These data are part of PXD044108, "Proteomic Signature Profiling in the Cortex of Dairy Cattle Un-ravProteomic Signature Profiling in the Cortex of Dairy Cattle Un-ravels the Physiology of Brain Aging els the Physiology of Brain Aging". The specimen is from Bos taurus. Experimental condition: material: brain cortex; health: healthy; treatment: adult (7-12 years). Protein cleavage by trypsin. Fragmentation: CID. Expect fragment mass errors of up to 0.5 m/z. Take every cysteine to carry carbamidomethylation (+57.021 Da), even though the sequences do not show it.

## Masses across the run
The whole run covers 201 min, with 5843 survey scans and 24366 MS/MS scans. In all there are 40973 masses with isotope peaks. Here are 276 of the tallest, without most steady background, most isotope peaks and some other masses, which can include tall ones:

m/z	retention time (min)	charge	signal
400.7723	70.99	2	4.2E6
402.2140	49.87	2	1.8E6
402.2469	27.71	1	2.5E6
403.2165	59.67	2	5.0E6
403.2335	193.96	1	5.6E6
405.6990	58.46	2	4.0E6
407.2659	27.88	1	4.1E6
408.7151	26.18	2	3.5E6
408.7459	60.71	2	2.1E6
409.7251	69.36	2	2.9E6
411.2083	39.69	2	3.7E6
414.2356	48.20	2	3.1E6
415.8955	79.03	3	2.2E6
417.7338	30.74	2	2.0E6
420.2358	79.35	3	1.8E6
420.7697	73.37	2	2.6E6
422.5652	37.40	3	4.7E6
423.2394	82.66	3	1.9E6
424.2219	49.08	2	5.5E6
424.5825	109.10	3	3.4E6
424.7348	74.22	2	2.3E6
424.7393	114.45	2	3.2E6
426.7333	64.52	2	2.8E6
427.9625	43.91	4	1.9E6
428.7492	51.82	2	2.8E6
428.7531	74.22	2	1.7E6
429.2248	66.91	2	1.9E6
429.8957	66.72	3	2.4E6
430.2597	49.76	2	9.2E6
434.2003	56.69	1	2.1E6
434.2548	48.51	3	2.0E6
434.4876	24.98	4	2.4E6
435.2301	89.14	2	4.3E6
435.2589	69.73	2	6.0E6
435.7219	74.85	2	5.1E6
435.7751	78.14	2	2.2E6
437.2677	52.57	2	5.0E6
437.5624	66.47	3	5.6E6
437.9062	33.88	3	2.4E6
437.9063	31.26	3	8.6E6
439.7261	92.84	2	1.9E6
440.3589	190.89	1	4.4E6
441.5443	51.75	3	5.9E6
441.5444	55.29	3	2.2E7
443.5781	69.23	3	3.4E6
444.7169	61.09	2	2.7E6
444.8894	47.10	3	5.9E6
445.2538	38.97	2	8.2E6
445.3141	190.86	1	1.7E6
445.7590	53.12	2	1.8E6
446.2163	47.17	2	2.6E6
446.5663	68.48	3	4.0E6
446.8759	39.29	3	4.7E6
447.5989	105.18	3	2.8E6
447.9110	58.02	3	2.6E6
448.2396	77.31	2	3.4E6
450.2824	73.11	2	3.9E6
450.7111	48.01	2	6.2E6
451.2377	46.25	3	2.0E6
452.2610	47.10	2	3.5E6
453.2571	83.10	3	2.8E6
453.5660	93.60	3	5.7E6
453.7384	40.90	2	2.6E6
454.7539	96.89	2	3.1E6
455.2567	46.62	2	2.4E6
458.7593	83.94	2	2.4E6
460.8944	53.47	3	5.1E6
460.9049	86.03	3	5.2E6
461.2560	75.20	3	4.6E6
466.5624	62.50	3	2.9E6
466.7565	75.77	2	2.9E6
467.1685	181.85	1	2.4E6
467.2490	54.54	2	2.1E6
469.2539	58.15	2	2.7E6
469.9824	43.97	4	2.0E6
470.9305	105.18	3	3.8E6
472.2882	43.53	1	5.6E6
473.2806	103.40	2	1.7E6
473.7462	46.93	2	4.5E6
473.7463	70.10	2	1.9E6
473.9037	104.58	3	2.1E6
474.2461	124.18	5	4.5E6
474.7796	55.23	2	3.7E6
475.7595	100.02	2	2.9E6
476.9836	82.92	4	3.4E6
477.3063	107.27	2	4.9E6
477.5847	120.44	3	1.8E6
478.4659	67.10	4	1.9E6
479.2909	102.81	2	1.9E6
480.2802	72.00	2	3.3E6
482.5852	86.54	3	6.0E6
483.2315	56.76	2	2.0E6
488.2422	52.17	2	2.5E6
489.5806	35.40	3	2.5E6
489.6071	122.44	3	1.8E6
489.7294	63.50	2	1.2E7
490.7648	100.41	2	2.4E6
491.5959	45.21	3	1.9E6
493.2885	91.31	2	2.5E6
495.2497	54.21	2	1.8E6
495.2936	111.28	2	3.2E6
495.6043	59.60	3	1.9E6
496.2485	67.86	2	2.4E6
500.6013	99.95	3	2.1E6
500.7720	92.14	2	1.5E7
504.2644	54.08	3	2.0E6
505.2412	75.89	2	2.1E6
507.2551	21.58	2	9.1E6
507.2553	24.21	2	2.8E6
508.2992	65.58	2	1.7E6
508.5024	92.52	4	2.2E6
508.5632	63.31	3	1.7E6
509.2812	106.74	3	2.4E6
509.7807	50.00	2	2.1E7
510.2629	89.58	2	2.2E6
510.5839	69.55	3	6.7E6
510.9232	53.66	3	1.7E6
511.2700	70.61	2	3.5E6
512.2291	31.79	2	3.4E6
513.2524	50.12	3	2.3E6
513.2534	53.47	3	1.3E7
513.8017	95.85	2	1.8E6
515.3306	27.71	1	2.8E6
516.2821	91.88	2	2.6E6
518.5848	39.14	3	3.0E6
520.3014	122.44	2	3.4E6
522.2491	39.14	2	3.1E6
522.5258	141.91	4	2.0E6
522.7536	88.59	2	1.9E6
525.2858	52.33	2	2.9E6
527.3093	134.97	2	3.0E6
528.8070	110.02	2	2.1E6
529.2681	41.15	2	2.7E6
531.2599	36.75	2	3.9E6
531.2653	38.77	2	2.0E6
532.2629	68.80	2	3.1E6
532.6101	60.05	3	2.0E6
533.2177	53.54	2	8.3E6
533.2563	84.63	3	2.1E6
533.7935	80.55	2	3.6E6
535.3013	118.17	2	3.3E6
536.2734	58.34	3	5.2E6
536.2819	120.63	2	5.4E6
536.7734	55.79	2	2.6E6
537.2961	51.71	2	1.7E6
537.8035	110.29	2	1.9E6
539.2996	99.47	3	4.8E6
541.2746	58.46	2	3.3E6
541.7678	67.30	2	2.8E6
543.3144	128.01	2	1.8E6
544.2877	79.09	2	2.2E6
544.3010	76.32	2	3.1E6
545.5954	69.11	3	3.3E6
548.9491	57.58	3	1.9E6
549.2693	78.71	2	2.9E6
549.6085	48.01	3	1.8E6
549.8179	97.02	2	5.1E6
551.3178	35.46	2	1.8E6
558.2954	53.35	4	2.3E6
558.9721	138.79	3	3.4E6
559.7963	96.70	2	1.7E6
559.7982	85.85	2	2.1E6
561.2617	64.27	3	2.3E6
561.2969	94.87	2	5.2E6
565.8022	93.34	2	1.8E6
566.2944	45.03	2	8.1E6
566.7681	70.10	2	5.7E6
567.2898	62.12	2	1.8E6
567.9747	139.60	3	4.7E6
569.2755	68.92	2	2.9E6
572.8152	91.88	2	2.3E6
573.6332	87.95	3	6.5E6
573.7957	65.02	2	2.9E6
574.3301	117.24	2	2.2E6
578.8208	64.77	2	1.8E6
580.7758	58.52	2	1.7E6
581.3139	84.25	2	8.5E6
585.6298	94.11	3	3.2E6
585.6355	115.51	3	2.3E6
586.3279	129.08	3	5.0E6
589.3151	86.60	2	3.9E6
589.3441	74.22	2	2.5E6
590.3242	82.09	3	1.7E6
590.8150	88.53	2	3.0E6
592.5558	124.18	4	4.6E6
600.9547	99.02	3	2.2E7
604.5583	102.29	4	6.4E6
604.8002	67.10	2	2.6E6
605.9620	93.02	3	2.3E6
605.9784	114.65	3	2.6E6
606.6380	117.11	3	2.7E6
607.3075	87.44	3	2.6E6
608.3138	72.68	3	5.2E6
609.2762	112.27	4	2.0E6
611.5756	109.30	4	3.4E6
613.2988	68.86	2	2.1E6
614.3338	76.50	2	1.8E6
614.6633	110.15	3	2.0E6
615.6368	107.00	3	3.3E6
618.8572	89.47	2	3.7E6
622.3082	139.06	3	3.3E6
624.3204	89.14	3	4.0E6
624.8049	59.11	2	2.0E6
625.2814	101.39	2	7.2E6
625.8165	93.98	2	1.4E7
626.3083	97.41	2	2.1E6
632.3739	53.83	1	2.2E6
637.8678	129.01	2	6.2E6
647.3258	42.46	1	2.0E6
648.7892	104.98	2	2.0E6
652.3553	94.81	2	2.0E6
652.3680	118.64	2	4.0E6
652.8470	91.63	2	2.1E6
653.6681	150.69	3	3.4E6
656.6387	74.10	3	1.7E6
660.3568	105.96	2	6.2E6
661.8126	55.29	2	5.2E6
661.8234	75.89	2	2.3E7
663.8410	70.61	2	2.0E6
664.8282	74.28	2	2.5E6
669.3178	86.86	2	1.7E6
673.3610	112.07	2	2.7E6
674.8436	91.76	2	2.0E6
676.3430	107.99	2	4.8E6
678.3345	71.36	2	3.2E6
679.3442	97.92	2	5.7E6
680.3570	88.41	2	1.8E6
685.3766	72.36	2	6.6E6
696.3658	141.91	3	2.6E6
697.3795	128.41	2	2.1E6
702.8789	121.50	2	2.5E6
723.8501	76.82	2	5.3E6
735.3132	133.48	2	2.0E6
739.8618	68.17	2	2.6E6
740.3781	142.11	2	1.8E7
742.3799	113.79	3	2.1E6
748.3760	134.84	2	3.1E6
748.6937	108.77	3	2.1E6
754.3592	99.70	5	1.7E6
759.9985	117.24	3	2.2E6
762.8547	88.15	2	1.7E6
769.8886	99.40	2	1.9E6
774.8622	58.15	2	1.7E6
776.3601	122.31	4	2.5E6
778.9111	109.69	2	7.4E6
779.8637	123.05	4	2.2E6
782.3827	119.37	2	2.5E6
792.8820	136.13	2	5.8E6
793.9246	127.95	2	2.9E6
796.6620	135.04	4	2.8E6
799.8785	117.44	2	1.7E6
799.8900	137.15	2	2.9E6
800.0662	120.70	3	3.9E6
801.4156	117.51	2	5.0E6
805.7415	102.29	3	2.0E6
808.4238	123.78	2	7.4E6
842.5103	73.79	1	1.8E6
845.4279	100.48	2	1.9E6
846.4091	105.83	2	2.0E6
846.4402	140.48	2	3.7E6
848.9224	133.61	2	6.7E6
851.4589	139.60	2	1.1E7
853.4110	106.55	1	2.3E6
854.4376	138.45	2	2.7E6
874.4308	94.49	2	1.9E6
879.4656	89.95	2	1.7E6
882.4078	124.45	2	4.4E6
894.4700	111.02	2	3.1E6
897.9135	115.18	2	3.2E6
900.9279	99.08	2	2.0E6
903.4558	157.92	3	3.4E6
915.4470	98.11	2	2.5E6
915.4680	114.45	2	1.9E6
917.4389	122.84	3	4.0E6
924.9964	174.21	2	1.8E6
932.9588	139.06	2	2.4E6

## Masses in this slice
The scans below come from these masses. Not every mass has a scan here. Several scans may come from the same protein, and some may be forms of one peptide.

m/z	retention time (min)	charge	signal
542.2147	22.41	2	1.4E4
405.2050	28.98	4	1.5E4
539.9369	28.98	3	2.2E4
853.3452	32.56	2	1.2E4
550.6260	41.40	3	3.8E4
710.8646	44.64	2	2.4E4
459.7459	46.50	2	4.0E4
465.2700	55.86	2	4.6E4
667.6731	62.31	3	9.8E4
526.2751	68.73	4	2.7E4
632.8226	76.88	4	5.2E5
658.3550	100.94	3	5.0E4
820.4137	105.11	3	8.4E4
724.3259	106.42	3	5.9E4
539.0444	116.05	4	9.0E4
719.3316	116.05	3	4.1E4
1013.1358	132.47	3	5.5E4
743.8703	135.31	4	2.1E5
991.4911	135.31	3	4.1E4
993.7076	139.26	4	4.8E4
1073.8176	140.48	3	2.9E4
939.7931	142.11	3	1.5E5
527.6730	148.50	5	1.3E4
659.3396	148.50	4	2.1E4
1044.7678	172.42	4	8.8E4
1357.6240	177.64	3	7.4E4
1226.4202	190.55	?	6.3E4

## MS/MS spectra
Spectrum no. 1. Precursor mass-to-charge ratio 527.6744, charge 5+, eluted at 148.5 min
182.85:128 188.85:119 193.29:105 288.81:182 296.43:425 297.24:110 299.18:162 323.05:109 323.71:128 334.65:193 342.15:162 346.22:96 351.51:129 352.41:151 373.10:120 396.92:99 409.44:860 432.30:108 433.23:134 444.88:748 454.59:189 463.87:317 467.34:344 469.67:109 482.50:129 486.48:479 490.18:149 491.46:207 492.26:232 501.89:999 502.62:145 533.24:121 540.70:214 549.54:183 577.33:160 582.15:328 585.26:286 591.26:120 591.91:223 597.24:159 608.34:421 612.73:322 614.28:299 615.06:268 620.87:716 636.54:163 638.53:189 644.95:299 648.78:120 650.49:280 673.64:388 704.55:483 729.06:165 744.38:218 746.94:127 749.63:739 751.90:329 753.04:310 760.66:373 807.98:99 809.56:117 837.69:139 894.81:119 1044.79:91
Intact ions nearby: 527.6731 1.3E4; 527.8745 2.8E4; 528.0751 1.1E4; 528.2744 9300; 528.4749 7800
Peptide candidates:
  GMSISDLADKLSADDLNALIAHAHR, high, 99%
Source protein: a variant or close relative of MICOS complex subunit MIC60 (IMMT, A7E3V3)
Labelled peaks: [(296.43, "y5++ or b6++"), (409.44, "y7++"), (444.88, "y8++"), (501.89, "y9++ or y14+++"), (591.26, "y5 or b6"), (620.87, "y17+++"), (636.54, "b13-H2O++"), (673.64, "y12++"), (704.55, "y6"), (749.63, "y21+++"), (760.66, "b15++")]

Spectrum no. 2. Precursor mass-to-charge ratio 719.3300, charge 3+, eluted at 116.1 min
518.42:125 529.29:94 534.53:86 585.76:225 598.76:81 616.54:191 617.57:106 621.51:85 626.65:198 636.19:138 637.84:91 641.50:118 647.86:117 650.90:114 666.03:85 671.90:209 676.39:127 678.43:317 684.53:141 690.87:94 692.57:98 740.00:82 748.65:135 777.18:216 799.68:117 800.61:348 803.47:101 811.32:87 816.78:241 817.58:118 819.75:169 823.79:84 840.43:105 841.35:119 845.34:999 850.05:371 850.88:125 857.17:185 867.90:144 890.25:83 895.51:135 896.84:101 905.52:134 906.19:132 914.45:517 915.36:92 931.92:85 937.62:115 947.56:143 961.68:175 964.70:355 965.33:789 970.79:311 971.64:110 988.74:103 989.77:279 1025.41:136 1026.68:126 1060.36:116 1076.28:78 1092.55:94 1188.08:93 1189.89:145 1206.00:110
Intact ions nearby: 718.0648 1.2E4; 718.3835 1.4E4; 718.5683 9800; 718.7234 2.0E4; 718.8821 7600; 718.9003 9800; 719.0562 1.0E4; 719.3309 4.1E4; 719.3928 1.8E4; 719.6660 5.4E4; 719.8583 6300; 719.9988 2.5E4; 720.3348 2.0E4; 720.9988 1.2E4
Peptide candidates:
  NLTDLGKFCGLCVCPCNK, high, 99%
Source protein: Synaptosomal-associated protein 25 (SNAP25, Q17QQ3)
Labelled peaks: [(518.42, "y4"), (678.43, "y5"), (740.00, "b13++"), (777.18, "y6"), (800.61, "y13++"), (857.17, "y14++"), (914.45, "y15++"), (965.33, "y16++")]

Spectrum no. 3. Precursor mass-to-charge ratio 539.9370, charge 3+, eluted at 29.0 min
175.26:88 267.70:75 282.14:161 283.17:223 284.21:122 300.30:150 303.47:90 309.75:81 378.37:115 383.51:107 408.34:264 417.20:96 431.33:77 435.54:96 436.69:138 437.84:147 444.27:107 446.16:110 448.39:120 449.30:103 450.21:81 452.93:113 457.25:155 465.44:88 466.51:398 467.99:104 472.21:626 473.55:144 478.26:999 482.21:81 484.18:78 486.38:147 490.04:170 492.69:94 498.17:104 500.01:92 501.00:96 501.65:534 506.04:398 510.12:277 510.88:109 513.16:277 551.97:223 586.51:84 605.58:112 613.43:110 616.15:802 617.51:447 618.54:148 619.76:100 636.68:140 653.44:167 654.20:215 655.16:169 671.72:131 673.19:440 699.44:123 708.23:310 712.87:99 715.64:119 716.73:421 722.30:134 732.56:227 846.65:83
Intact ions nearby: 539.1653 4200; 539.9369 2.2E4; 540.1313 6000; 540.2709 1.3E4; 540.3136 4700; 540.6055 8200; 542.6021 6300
Peptide candidates:
  ADSNKTRIDEANQR, high, 99%
Source protein: Synaptosomal-associated protein 25 (SNAP25, Q17QQ3)
Labelled peaks: [(175.26, "y1"), (303.47, "y2"), (417.20, "y3"), (478.26, "y12+++"), (501.65, "y8++ or b9++"), (551.97, "y9++"), (616.15, "y10++"), (617.51, "y5"), (618.54, "y5 13C"), (673.19, "y11++"), (716.73, "y12++"), (732.56, "y6")]

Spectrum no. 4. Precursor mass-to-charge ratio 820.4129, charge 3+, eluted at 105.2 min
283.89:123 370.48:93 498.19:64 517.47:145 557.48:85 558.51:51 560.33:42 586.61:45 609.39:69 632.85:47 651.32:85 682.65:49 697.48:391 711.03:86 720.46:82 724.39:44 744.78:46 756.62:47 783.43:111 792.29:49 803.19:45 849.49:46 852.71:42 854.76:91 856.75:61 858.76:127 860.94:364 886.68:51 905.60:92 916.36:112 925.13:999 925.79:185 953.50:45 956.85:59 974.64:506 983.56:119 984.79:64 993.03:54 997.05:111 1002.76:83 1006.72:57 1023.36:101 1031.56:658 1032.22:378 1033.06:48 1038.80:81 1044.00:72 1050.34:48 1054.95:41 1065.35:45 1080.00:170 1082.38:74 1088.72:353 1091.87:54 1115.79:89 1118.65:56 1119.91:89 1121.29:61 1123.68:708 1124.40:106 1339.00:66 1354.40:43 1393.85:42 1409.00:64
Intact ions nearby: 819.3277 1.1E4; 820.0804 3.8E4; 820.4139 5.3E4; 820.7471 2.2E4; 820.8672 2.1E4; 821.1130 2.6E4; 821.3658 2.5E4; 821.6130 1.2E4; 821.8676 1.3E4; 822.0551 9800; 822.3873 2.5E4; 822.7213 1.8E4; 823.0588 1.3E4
Peptide candidates:
  VIAINVEDPDAAN(+0.98)YNDINDVKR, low, 45%
  VIAINVEDPDAANYN(+0.98)DINDVKR, very low, 35%
  something unlisted, very low, 20%
Too few site-determining ions to place the modification firmly.
Source protein: Inorganic pyrophosphatase (PPA1, P37980)
Labelled peaks for the leading candidate: [(370.48, "b7++"), (517.47, "y4"), (697.48, "y12++"), (849.49, "b16-H2O++"), (854.76, "b8"), (858.76, "b16++"), (860.94, "y15++"), (925.13, "y16++"), (974.64, "y17++"), (1023.36, "y18-H2O++"), (1031.56, "y18++"), (1088.72, "y19++"), (1118.65, "y9-H2O"), (1124.40, "y20++"), (1393.85, "y12")]

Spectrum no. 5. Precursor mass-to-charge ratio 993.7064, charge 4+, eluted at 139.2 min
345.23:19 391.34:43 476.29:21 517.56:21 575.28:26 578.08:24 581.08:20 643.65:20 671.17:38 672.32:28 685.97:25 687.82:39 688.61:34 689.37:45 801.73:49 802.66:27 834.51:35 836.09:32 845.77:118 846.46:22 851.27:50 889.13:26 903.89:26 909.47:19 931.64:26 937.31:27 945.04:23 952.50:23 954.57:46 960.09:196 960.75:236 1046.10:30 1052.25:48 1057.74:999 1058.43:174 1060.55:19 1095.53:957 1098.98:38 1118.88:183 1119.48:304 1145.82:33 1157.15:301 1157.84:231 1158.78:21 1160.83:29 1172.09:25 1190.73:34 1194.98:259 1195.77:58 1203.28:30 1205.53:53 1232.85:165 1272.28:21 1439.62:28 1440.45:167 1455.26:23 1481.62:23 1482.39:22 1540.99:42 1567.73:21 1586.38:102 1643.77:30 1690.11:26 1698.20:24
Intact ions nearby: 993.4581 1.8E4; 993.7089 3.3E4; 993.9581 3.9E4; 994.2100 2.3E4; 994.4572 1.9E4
Peptide candidates:
  FEIIN(+0.98)AIYEPTEEECEWKPDEEDEISEELKEK, low, 45%
  FEIINAIYEPTEEECEWKPDEEDEISEELKEK via the M+1 peak, very low, 20%
  something unlisted, very low, 35%
Either deamidation, or the instrument picked a heavier isotope.
Source protein: Nucleosome assembly protein 1-like 1 (NAP1L1, A6H767), if the peptide is right
Labelled peaks for the leading candidate: [(689.37, "b6"), (960.09, "y23+++"), (1057.74, "y25+++"), (1058.43, "y17-H2O++ or y17-NH3++"), (1095.53, "y26+++"), (1118.88, "y27+++"), (1157.15, "y28+++"), (1190.73, "b19++"), (1194.98, "y29+++"), (1232.85, "y30+++ or b30+++"), (1439.62, "y23++")]

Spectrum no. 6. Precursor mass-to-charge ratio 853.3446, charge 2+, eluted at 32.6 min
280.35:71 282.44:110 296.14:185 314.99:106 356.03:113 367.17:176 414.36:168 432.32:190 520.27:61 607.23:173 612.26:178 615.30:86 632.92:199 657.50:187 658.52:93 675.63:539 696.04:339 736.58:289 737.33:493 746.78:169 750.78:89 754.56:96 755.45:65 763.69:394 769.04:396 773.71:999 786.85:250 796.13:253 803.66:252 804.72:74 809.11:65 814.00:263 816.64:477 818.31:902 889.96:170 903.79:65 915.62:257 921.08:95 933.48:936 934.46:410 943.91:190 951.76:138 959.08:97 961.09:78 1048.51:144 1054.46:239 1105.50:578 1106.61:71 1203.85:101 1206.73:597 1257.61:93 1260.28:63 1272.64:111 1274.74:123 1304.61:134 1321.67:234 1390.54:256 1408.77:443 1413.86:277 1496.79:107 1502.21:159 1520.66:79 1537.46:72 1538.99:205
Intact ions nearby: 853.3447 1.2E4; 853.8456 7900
Peptide candidates:
  APESDTGDEEQDQER, high, 99%
Source protein: Erythrocyte membrane protein band 4.1 like 1 (EPB41L1, A0A3Q1MGI4)
Labelled peaks: [(280.35, "b3-H2O"), (367.17, "b4-H2O"), (414.36, "y3-H2O"), (432.32, "y3"), (657.50, "y5-H2O"), (675.63, "y5"), (773.71, "b8"), (809.11, "y14-H2O++"), (818.31, "y14++"), (915.62, "y7-H2O"), (933.48, "y7"), (934.46, "y7 13C"), (1048.51, "y8"), (1105.50, "y9"), (1106.61, "y9 13C"), (1206.73, "y10"), (1257.61, "b12-NH3"), (1274.74, "b12"), (1304.61, "y11-NH3"), (1321.67, "y11"), (1408.77, "y12"), (1520.66, "y13-NH3")]

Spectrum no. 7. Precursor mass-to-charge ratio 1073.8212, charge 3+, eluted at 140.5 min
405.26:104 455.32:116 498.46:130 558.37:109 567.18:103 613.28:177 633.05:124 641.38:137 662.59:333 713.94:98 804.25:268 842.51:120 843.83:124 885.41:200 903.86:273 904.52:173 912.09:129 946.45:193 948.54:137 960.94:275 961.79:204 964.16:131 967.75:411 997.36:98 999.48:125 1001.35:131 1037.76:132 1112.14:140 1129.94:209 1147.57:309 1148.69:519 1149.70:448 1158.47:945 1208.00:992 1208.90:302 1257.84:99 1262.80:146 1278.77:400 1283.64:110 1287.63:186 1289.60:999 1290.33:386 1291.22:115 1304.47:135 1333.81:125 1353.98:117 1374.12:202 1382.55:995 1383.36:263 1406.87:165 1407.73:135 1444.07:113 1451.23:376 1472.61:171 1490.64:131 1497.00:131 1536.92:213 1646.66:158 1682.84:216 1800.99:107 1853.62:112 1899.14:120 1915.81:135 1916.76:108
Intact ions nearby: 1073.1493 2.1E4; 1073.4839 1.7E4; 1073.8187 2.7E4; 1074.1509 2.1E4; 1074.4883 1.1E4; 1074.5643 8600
Peptide candidates: no reliable match

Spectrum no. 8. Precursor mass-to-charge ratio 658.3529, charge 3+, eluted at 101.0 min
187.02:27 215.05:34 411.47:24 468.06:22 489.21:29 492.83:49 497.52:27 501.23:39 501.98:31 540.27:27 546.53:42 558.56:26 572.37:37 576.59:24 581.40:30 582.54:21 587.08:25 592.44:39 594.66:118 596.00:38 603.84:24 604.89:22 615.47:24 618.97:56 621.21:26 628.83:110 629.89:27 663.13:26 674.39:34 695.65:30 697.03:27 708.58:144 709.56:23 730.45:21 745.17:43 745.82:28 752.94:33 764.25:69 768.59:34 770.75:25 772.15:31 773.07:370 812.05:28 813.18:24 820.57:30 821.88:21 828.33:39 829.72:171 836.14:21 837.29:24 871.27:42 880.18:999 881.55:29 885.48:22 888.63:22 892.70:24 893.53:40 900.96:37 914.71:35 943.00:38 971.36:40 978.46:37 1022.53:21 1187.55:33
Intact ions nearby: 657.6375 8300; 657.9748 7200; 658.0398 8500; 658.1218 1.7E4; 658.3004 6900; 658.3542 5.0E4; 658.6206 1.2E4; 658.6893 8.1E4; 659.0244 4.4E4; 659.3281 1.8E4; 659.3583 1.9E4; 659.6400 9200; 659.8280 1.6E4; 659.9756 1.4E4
Peptide candidates:
  TITLEVEPSDTIENVKGK, high, 99%
Source protein: Polyubiquitin-C (UBC, P0CH28)
Labelled peaks: [(215.05, "b2"), (540.27, "b5-H2O"), (594.66, "y11++"), (674.39, "y6"), (708.58, "y13++"), (773.07, "y14++"), (829.72, "y15++"), (880.18, "y16++"), (885.48, "b16++"), (888.63, "y8"), (1187.55, "y11")]

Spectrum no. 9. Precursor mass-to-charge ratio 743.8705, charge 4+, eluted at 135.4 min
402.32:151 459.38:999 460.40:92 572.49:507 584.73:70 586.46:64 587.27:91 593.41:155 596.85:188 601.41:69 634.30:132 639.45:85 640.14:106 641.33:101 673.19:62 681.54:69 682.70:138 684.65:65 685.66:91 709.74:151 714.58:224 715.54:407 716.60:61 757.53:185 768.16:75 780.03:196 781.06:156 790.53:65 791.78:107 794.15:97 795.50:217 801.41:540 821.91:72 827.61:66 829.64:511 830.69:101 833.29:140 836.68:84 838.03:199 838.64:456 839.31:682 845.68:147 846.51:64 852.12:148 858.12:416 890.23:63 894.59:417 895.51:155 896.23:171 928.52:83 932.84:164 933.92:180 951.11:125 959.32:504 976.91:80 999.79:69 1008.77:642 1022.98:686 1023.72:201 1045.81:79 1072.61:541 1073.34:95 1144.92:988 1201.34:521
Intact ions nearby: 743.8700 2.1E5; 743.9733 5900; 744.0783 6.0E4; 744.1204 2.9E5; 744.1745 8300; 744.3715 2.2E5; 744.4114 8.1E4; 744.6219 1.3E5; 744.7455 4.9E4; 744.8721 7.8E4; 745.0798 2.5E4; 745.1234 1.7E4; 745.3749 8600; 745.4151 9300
Peptide candidates:
  RVTNDARENEMDENLEQVSGIIGNLR, high, 99%
Source protein: Synaptosomal-associated protein 25 (SNAP25, Q17QQ3)
Labelled peaks: [(402.32, "y3"), (459.38, "y4"), (460.40, "y4 13C"), (572.49, "y5"), (586.46, "b5"), (593.41, "b10++ or y11++"), (639.45, "b6-H2O"), (682.70, "b17+++"), (685.66, "y6"), (715.54, "b18+++"), (801.41, "b21+++"), (829.64, "y8"), (830.69, "y8 13C"), (838.03, "b14++"), (858.12, "b23+++"), (894.59, "y16++ or b15++"), (928.52, "y9"), (959.32, "y17++ or b16++"), (1022.98, "b17++"), (1072.61, "b18++"), (1144.92, "b20++"), (1201.34, "b21++")]

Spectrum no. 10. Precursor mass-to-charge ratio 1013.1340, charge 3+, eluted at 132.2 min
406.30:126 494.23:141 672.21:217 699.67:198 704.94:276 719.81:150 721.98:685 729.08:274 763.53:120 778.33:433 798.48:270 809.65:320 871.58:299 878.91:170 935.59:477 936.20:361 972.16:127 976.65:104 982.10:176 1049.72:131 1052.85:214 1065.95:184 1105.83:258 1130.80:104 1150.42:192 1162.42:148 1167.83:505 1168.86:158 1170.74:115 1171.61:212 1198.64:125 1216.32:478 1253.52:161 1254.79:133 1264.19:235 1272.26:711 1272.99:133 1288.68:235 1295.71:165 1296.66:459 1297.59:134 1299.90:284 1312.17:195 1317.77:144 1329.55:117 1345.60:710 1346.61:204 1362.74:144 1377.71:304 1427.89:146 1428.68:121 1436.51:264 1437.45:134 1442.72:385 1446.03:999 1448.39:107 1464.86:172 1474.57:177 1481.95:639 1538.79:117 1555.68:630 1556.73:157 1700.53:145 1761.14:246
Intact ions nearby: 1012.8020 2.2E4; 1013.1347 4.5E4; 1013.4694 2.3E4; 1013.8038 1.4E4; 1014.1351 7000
Peptide candidates:
  ALVLDCHYPEDEIGQEDDQSDIFSIK via the M+1 peak, fairly high, 85%
  something unlisted, very low, 15%
Source protein: Complement component 1 Q subcomponent-binding protein, mitochondrial (C1QBP, Q3T0B6)
Labelled peaks: [(721.98, "b12++"), (778.33, "b13++"), (809.65, "y7"), (935.59, "b16++"), (1052.85, "y9"), (1105.83, "b19-H2O++ or y19-H2O++"), (1167.83, "y10"), (1168.86, "y10 13C"), (1170.74, "a10"), (1198.64, "b10"), (1272.26, "b22++"), (1295.71, "b11-H2O"), (1296.66, "y11"), (1297.59, "y11 13C"), (1345.60, "b23++"), (1442.72, "b12"), (1446.03, "b25++"), (1481.95, "y13"), (1555.68, "b13"), (1556.73, "b13 13C")]

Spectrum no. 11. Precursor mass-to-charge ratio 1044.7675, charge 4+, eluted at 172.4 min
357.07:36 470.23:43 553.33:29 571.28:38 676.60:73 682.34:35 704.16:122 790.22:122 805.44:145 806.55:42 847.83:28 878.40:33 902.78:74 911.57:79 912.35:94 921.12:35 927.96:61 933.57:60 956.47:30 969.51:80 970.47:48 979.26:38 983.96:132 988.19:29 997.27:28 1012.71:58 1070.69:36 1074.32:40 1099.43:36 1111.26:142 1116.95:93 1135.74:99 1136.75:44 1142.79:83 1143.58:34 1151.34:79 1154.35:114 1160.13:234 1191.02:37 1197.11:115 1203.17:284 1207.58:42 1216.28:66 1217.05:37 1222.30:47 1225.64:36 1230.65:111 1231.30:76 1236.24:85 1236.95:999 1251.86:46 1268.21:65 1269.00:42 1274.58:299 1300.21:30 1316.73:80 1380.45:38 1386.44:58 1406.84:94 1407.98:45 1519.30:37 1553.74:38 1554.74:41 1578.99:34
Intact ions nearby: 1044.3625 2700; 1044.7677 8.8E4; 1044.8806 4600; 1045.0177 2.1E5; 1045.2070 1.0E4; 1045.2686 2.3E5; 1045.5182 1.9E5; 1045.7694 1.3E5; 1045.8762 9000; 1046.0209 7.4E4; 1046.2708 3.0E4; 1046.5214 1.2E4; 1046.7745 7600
Peptide candidates:
  (+42.01)-ADQLTEEQIAEFQEAFSLFDKDGDGTITTKELGTVMR, fairly high, 90%
Source protein: a variant or close relative of Calmodulin (CALM, P62157)
Labelled peaks: [(357.07, "b3"), (470.23, "b4"), (553.33, "b5-H2O"), (571.28, "b5"), (676.60, "y6"), (682.34, "b6-H2O"), (704.16, "y13++"), (790.22, "y15++"), (805.44, "y7"), (806.55, "y7 13C"), (911.57, "y17++"), (933.57, "y8"), (1070.69, "b9"), (1099.43, "y20++"), (1116.95, "y30+++"), (1135.74, "y10"), (1136.75, "y10 13C"), (1142.79, "y21++"), (1216.28, "y22++"), (1230.65, "y11-H2O or y33-H2O+++"), (1251.86, "y23++"), (1380.45, "y25++"), (1406.84, "y13"), (1407.98, "y13 13C"), (1553.74, "y28++"), (1578.99, "y15")]

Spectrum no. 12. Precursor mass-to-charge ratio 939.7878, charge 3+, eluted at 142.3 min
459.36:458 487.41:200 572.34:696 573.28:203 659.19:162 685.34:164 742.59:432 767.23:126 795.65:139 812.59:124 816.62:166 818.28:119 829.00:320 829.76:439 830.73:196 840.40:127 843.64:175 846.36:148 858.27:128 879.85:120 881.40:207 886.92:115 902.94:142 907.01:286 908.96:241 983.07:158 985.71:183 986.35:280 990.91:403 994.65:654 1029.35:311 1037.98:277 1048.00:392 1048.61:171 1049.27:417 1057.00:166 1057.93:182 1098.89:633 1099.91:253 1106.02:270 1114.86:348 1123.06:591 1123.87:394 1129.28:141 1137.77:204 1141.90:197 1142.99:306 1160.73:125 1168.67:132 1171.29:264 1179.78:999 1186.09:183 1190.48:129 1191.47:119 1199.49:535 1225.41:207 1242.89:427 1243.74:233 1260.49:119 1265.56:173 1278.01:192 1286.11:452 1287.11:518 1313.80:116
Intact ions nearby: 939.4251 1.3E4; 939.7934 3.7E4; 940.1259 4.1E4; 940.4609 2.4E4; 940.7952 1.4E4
Peptide candidates:
  VTNDARENEMDENLEQVSGIIGNLR via the M+1 peak, low, 55%
  VTNDARENEMDEN(+0.98)LEQVSGIIGNLR, very low, 10%
  VTNDAR(+0.98)ENEMDENLEQVSGIIGNLR, very low, 10%
  VTN(+0.98)DARENEMDENLEQVSGIIGNLR, very low, 5%
  something unlisted, very low, 20%
Source protein: Synaptosomal-associated protein 25 (SNAP25, Q17QQ3), if the peptide is right
Labelled peaks for the leading candidate: [(459.36, "y4"), (572.34, "y5"), (573.28, "y5 13C"), (685.34, "y6"), (742.59, "y7"), (812.59, "y8-NH3"), (816.62, "b14++"), (829.00, "y15++"), (985.71, "b17-H2O++"), (994.65, "b17++"), (1029.35, "b9"), (1037.98, "b18++"), (1123.06, "b20++"), (1160.73, "b10"), (1168.67, "y11-NH3"), (1179.78, "b21++"), (1265.56, "b23++")]

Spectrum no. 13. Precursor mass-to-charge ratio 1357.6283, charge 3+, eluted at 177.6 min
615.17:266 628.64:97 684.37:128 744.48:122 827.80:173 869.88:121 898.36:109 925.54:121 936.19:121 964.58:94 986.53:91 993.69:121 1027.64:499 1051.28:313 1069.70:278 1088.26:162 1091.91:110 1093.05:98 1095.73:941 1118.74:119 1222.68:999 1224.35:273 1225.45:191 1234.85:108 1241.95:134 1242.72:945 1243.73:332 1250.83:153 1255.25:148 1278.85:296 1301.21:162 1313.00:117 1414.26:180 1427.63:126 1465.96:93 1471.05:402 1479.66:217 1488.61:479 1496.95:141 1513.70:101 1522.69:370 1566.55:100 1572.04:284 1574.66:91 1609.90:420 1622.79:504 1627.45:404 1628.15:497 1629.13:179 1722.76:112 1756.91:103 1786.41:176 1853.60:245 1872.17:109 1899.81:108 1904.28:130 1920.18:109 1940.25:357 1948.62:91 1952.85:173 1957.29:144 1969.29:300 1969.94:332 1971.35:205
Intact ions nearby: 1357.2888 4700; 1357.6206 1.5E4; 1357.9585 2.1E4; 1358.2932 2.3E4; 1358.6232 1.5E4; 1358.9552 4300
Peptide candidates:
  SLGQNPTEAELQDMINEVDADGN(+0.98)GTIDFPEFLTMMAR, medium, 75%
  SLGQNPTEAELQDMIN(+0.98)EVDADGNGTIDFPEFLTMMAR, very low, 10%
  something unlisted, very low, 15%
Too few site-determining ions to place the modification firmly.
Source protein: Calmodulin (CALM, P62157)
Labelled peaks for the leading candidate: [(1027.64, "b10"), (1051.28, "y19++"), (1069.70, "b20-H2O++"), (1095.73, "y9"), (1241.95, "b24-H2O++"), (1242.72, "y10"), (1243.73, "y10 13C"), (1250.83, "b24++ or b12-H2O"), (1301.21, "b25++"), (1471.05, "y12"), (1488.61, "b28++"), (1496.95, "b14-H2O"), (1522.69, "y27++"), (1572.04, "y13"), (1609.90, "b15-H2O"), (1622.79, "y29++"), (1628.15, "b15"), (1786.41, "y32++"), (1940.25, "b36-H2O++"), (1969.94, "b18")]

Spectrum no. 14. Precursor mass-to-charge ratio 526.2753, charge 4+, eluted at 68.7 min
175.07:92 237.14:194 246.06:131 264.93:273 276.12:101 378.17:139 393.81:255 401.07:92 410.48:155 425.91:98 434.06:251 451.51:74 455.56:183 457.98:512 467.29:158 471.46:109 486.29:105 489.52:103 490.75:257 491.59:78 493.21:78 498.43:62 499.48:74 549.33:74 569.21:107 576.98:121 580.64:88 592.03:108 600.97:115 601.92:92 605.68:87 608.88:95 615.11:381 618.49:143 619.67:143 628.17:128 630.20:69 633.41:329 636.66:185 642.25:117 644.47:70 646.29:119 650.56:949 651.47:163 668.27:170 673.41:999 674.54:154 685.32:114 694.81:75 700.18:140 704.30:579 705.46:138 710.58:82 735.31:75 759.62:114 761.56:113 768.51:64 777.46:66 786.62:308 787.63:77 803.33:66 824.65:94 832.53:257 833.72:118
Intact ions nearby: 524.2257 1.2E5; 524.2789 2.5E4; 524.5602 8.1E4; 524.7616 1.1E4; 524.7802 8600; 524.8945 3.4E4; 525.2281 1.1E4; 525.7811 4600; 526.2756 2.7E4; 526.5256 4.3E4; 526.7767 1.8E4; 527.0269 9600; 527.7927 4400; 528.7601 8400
Peptide candidates:
  LRGIEQAVHSHAVAEEEAR, high, 99%
Source protein: MICOS complex subunit MIC60 (IMMT, A7E3V3)
Labelled peaks: [(175.07, "y1"), (246.06, "y2"), (569.21, "b5"), (615.11, "b11++"), (618.49, "y11++"), (633.41, "y5"), (650.56, "b12++"), (700.18, "b13++"), (704.30, "y6"), (705.46, "y6 13C"), (735.31, "b14++"), (768.51, "b7"), (803.33, "y7")]

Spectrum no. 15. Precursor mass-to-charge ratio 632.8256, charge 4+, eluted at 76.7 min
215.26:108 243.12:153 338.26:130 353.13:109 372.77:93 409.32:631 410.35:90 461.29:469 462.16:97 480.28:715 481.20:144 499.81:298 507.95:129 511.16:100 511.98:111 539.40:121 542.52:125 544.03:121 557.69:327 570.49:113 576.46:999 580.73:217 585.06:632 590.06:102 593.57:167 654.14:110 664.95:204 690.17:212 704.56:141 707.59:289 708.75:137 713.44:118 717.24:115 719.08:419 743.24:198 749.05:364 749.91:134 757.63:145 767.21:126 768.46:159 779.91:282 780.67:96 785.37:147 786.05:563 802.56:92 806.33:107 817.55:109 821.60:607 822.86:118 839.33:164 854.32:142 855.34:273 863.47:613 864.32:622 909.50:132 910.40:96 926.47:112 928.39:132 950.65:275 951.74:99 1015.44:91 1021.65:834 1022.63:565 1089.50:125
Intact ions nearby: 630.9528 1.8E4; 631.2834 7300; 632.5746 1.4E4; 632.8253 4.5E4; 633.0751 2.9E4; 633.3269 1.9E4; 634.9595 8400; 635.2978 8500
Peptide candidates:
  VSLEDDGLGAGDGLHLGAFQKSVSR, high, 99%
Source protein: Zinc finger protein 550 (ZNF550, A0AAA9SWU2)
Labelled peaks: [(576.46, "y5"), (585.06, "b13-H2O++"), (704.56, "y6"), (719.08, "b15++"), (839.33, "b18++")]

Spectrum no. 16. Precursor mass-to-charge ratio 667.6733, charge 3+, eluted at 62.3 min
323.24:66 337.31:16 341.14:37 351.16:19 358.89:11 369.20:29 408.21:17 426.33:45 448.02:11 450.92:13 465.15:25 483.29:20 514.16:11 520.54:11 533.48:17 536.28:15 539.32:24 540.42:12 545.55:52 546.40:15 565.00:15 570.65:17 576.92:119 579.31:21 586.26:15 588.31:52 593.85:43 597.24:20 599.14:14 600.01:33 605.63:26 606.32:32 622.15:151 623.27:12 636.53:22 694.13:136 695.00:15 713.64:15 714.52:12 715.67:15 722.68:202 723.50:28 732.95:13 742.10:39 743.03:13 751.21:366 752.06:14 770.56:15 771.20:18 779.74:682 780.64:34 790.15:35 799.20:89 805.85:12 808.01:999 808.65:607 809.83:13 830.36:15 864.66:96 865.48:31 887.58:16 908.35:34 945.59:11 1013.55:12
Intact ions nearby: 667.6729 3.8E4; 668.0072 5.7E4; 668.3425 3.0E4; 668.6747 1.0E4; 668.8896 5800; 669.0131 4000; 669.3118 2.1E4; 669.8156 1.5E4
Peptide candidates:
  EGSIGGGGGSGGGGGGGGLKPSITK, high, 99%
Source protein: Synaptic Ras GTPase activating protein 1 (SYNGAP1, F1MBI8)
Labelled peaks: [(369.20, "b4-H2O"), (426.33, "b5-H2O"), (483.29, "b6-H2O"), (576.92, "y22+++"), (597.24, "b8-H2O"), (622.15, "y15++"), (694.13, "y17++"), (722.68, "y18++"), (751.21, "y19++"), (779.74, "y20++"), (808.01, "y21++"), (864.66, "y22++")]

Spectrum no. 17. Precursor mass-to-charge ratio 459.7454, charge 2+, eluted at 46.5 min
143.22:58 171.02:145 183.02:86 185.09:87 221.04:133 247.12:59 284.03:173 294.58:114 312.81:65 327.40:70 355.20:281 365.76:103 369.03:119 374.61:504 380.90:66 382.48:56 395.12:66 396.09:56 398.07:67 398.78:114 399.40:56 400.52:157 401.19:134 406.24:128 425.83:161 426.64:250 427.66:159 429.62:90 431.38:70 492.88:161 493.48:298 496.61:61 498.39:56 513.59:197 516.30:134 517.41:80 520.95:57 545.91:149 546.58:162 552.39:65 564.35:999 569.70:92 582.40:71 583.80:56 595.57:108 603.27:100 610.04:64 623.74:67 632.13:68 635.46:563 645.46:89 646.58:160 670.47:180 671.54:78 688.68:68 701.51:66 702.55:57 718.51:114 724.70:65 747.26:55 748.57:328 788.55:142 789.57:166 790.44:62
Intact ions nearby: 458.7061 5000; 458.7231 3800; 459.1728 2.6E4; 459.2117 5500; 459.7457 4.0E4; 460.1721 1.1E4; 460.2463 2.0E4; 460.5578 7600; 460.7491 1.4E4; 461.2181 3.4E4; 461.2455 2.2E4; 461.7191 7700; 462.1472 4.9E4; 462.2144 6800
Peptide candidates:
  AVLAASCAR, high, 99%
Source protein: Protein THEM6 (THEM6, A6H707)
Labelled peaks: [(143.22, "a2"), (171.02, "b2"), (284.03, "b3"), (327.40, "a4"), (355.20, "b4"), (374.61, "y7++"), (406.24, "y3"), (493.48, "y4"), (564.35, "y5"), (635.46, "y6"), (748.57, "y7")]

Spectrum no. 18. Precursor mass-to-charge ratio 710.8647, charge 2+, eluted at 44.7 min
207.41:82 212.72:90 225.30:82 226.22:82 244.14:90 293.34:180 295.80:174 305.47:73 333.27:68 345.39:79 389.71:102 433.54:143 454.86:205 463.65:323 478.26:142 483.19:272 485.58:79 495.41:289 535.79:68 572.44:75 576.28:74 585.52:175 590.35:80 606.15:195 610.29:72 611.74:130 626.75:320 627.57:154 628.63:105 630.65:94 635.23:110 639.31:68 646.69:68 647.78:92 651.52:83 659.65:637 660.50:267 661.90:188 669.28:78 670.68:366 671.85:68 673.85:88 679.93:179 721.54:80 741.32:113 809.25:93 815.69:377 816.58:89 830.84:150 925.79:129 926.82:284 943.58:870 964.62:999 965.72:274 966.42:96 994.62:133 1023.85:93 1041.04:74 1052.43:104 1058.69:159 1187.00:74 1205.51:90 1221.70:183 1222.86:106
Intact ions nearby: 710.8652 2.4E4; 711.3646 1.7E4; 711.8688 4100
Peptide candidates:
  AYQDQKPGTSGLR, high, 99%
Source protein: Phosphoglucomutase-1 (PGM1, Q08DP0)
Labelled peaks: [(295.80, "y6++"), (478.26, "b4"), (495.41, "b9++"), (572.44, "y6-H2O"), (590.35, "y6"), (606.15, "b5"), (669.28, "y7-H2O"), (815.69, "y8"), (816.58, "y8 13C"), (943.58, "y9"), (1058.69, "y10")]

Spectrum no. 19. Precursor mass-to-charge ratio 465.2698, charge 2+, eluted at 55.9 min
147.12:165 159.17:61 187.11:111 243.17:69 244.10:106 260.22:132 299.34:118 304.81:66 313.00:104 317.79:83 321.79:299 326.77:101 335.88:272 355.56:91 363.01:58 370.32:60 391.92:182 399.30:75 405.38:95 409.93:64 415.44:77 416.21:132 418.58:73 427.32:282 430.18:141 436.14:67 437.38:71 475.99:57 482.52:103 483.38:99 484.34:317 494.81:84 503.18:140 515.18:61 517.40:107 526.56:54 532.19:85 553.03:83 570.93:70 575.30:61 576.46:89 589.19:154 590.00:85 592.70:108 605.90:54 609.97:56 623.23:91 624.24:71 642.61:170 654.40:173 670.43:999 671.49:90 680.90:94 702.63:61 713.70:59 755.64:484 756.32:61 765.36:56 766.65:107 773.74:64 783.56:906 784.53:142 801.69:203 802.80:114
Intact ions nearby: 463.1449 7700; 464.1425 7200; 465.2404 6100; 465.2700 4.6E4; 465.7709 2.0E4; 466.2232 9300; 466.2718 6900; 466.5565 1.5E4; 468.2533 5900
Peptide candidates:
  RAAQGWLK, high, 99%
Source protein: MICOS complex subunit MIC60 (IMMT, A7E3V3)
Labelled peaks: [(147.12, "y1"), (159.17, "W immonium"), (260.22, "y2"), (299.34, "b3"), (399.30, "a4"), (427.32, "b4"), (484.34, "b5"), (503.18, "y4"), (670.43, "b6"), (671.49, "b6 13C"), (702.63, "y6"), (765.36, "b7-H2O"), (783.56, "b7"), (784.53, "b7 13C")]

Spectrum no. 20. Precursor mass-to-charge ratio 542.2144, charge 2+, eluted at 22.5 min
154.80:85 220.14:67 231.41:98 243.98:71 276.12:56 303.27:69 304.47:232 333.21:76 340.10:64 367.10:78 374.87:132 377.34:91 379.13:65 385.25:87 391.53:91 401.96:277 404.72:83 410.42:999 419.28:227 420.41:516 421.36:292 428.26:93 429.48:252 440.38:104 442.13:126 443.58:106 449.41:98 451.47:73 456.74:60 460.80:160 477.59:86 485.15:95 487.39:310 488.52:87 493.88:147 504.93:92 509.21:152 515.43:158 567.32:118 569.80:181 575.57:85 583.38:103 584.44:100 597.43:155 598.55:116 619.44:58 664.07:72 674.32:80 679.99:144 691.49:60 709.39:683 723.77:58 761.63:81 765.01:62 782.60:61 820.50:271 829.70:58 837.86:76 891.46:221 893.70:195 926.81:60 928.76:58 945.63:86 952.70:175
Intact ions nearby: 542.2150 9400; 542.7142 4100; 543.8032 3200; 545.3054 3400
Peptide candidates:
  MDQCESSAR, high, 99%
Source protein: Amyloid beta precursor like protein 1 (APLP1, A0A3Q1N609)
Labelled peaks: [(333.21, "y3"), (410.42, "y7-H2O++"), (419.28, "y7++"), (420.41, "y4"), (691.49, "y6-H2O"), (709.39, "y6"), (820.50, "b7-H2O or y7-NH3"), (891.46, "b8-H2O"), (952.70, "y8")]

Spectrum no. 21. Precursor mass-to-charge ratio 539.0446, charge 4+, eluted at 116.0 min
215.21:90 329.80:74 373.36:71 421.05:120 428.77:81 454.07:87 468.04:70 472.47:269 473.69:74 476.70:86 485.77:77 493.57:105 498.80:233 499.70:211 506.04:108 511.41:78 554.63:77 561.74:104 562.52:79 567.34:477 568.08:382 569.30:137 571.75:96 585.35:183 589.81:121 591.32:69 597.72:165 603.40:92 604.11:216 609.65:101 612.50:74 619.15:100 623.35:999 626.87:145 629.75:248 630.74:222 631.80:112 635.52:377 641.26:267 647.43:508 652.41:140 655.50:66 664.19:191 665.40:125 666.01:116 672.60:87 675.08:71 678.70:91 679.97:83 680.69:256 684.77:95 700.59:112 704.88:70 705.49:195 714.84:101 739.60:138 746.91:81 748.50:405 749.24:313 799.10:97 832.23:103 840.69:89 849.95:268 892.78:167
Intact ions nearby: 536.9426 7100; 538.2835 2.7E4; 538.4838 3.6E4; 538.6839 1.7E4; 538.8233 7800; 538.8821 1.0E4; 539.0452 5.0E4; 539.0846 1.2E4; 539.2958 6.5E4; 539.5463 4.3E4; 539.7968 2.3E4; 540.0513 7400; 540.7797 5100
Peptide candidates: no reliable match

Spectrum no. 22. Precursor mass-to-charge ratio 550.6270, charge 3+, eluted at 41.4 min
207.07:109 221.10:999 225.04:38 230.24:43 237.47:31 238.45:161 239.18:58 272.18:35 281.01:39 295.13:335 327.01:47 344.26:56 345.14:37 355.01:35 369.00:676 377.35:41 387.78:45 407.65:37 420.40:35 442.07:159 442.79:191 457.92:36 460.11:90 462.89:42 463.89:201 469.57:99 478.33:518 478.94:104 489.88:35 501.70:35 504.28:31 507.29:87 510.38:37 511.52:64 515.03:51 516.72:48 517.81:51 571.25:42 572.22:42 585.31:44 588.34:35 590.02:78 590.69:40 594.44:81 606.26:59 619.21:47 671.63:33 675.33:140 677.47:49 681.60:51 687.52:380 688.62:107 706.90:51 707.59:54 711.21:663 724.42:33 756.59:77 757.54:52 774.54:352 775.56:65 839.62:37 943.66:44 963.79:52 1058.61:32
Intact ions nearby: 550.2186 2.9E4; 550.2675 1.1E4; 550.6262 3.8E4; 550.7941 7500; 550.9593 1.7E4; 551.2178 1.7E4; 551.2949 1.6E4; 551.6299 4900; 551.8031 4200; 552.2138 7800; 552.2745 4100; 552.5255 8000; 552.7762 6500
Peptide candidates:
  TKAYQDQKPGTSGLR, high, 99%
Source protein: Phosphoglucomutase-1 (PGM1, Q08DP0)
Labelled peaks: [(327.01, "y3-H2O"), (463.89, "b4"), (515.03, "y5-H2O"), (590.02, "y6"), (675.33, "y12++"), (681.60, "b13++"), (711.21, "y13++"), (774.54, "y14++")]

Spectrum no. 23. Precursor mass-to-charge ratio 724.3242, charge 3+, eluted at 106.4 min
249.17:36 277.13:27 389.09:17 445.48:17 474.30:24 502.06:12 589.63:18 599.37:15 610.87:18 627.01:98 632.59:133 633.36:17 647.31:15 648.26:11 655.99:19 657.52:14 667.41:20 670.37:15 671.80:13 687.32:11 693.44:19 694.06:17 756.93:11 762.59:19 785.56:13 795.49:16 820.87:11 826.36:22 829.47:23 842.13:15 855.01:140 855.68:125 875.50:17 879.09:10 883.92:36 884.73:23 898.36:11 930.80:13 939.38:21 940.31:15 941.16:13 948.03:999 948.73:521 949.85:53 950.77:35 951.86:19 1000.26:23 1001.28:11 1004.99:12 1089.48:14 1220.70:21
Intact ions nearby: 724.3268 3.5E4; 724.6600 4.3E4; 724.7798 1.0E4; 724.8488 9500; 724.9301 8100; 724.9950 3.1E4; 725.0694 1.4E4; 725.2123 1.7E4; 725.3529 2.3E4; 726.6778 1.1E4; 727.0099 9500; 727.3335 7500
Peptide candidates:
  YIWGQNVMSSDKYCYEK, high, 99%
Source protein: ADAM metallopeptidase domain 22 (ADAM22, F1MY31)
Labelled peaks: [(249.17, "a2"), (277.13, "b2"), (632.59, "b11-H2O++ or y15+++"), (826.36, "y13++"), (855.01, "y14++"), (948.03, "y15++")]

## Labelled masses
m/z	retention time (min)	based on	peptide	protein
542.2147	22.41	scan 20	MDQCESSAR	APLP1
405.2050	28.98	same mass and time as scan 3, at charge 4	ADSNKTRIDEANQR	SNAP25
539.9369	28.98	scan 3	ADSNKTRIDEANQR	SNAP25
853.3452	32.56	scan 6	APESDTGDEEQDQER	EPB41L1
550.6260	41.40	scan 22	TKAYQDQKPGTSGLR	PGM1
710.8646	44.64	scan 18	AYQDQKPGTSGLR	PGM1
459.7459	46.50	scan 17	AVLAASCAR	THEM6
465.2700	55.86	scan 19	RAAQGWLK	IMMT
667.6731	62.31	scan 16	EGSIGGGGGSGGGGGGGGLKPSITK	SYNGAP1
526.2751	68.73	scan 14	LRGIEQAVHSHAVAEEEAR	IMMT
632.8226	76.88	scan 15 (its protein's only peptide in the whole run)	VSLEDDGLGAGDGLHLGAFQKSVSR	ZNF550 (rests on one peptide)
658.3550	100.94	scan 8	TITLEVEPSDTIENVKGK	UBC
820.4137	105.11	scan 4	VIAINVEDPDAAN(+0.98)YNDINDVKR (site uncertain)	PPA1
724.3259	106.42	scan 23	YIWGQNVMSSDKYCYEK	ADAM22
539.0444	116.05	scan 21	unknown	-
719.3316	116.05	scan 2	NLTDLGKFCGLCVCPCNK	SNAP25
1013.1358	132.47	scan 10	ALVLDCHYPEDEIGQEDDQSDIFSIK via the M+1 peak	C1QBP
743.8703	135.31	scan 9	RVTNDARENEMDENLEQVSGIIGNLR	SNAP25
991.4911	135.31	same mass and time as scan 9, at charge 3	RVTNDARENEMDENLEQVSGIIGNLR	SNAP25
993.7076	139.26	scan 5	FEIIN(+0.98)AIYEPTEEECEWKPDEEDEISEELKEK (only a guess)	NAP1L1, if the peptide is right
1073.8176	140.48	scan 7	unknown	-
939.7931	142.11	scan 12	VTNDARENEMDENLEQVSGIIGNLR via the M+1 peak (uncertain)	SNAP25, if the peptide is right
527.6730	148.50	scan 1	GMSISDLADKLSADDLNALIAHAHR	a variant or close relative of IMMT
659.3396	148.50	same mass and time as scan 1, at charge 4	GMSISDLADKLSADDLNALIAHAHR	a variant or close relative of IMMT
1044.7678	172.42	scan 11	(+42.01)-ADQLTEEQIAEFQEAFSLFDKDGDGTITTKELGTVMR	a variant or close relative of CALM
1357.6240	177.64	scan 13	SLGQNPTEAELQDMINEVDADGN(+0.98)GTIDFPEFLTMMAR (site uncertain)	CALM
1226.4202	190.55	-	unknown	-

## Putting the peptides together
- Scans 1, 14 and 19: 3 peptides of MICOS complex subunit MIC60 (IMMT, A7E3V3) or of its close relatives.
- Scans 2, 3 and 9: 3 peptides of Synaptosomal-associated protein 25 (SNAP25, Q17QQ3). These scans cover residues 77-94, 136-161 and 185-198 of its 206 residues. Scan 12 may belong here too.
- Scans 11 and 13: 2 peptides of Calmodulin (CALM, P62157) or of its close relatives.
- Scans 18 and 22: 2 peptides of Phosphoglucomutase-1 (PGM1, Q08DP0). These scans cover residues 9-23 of its 562 residues.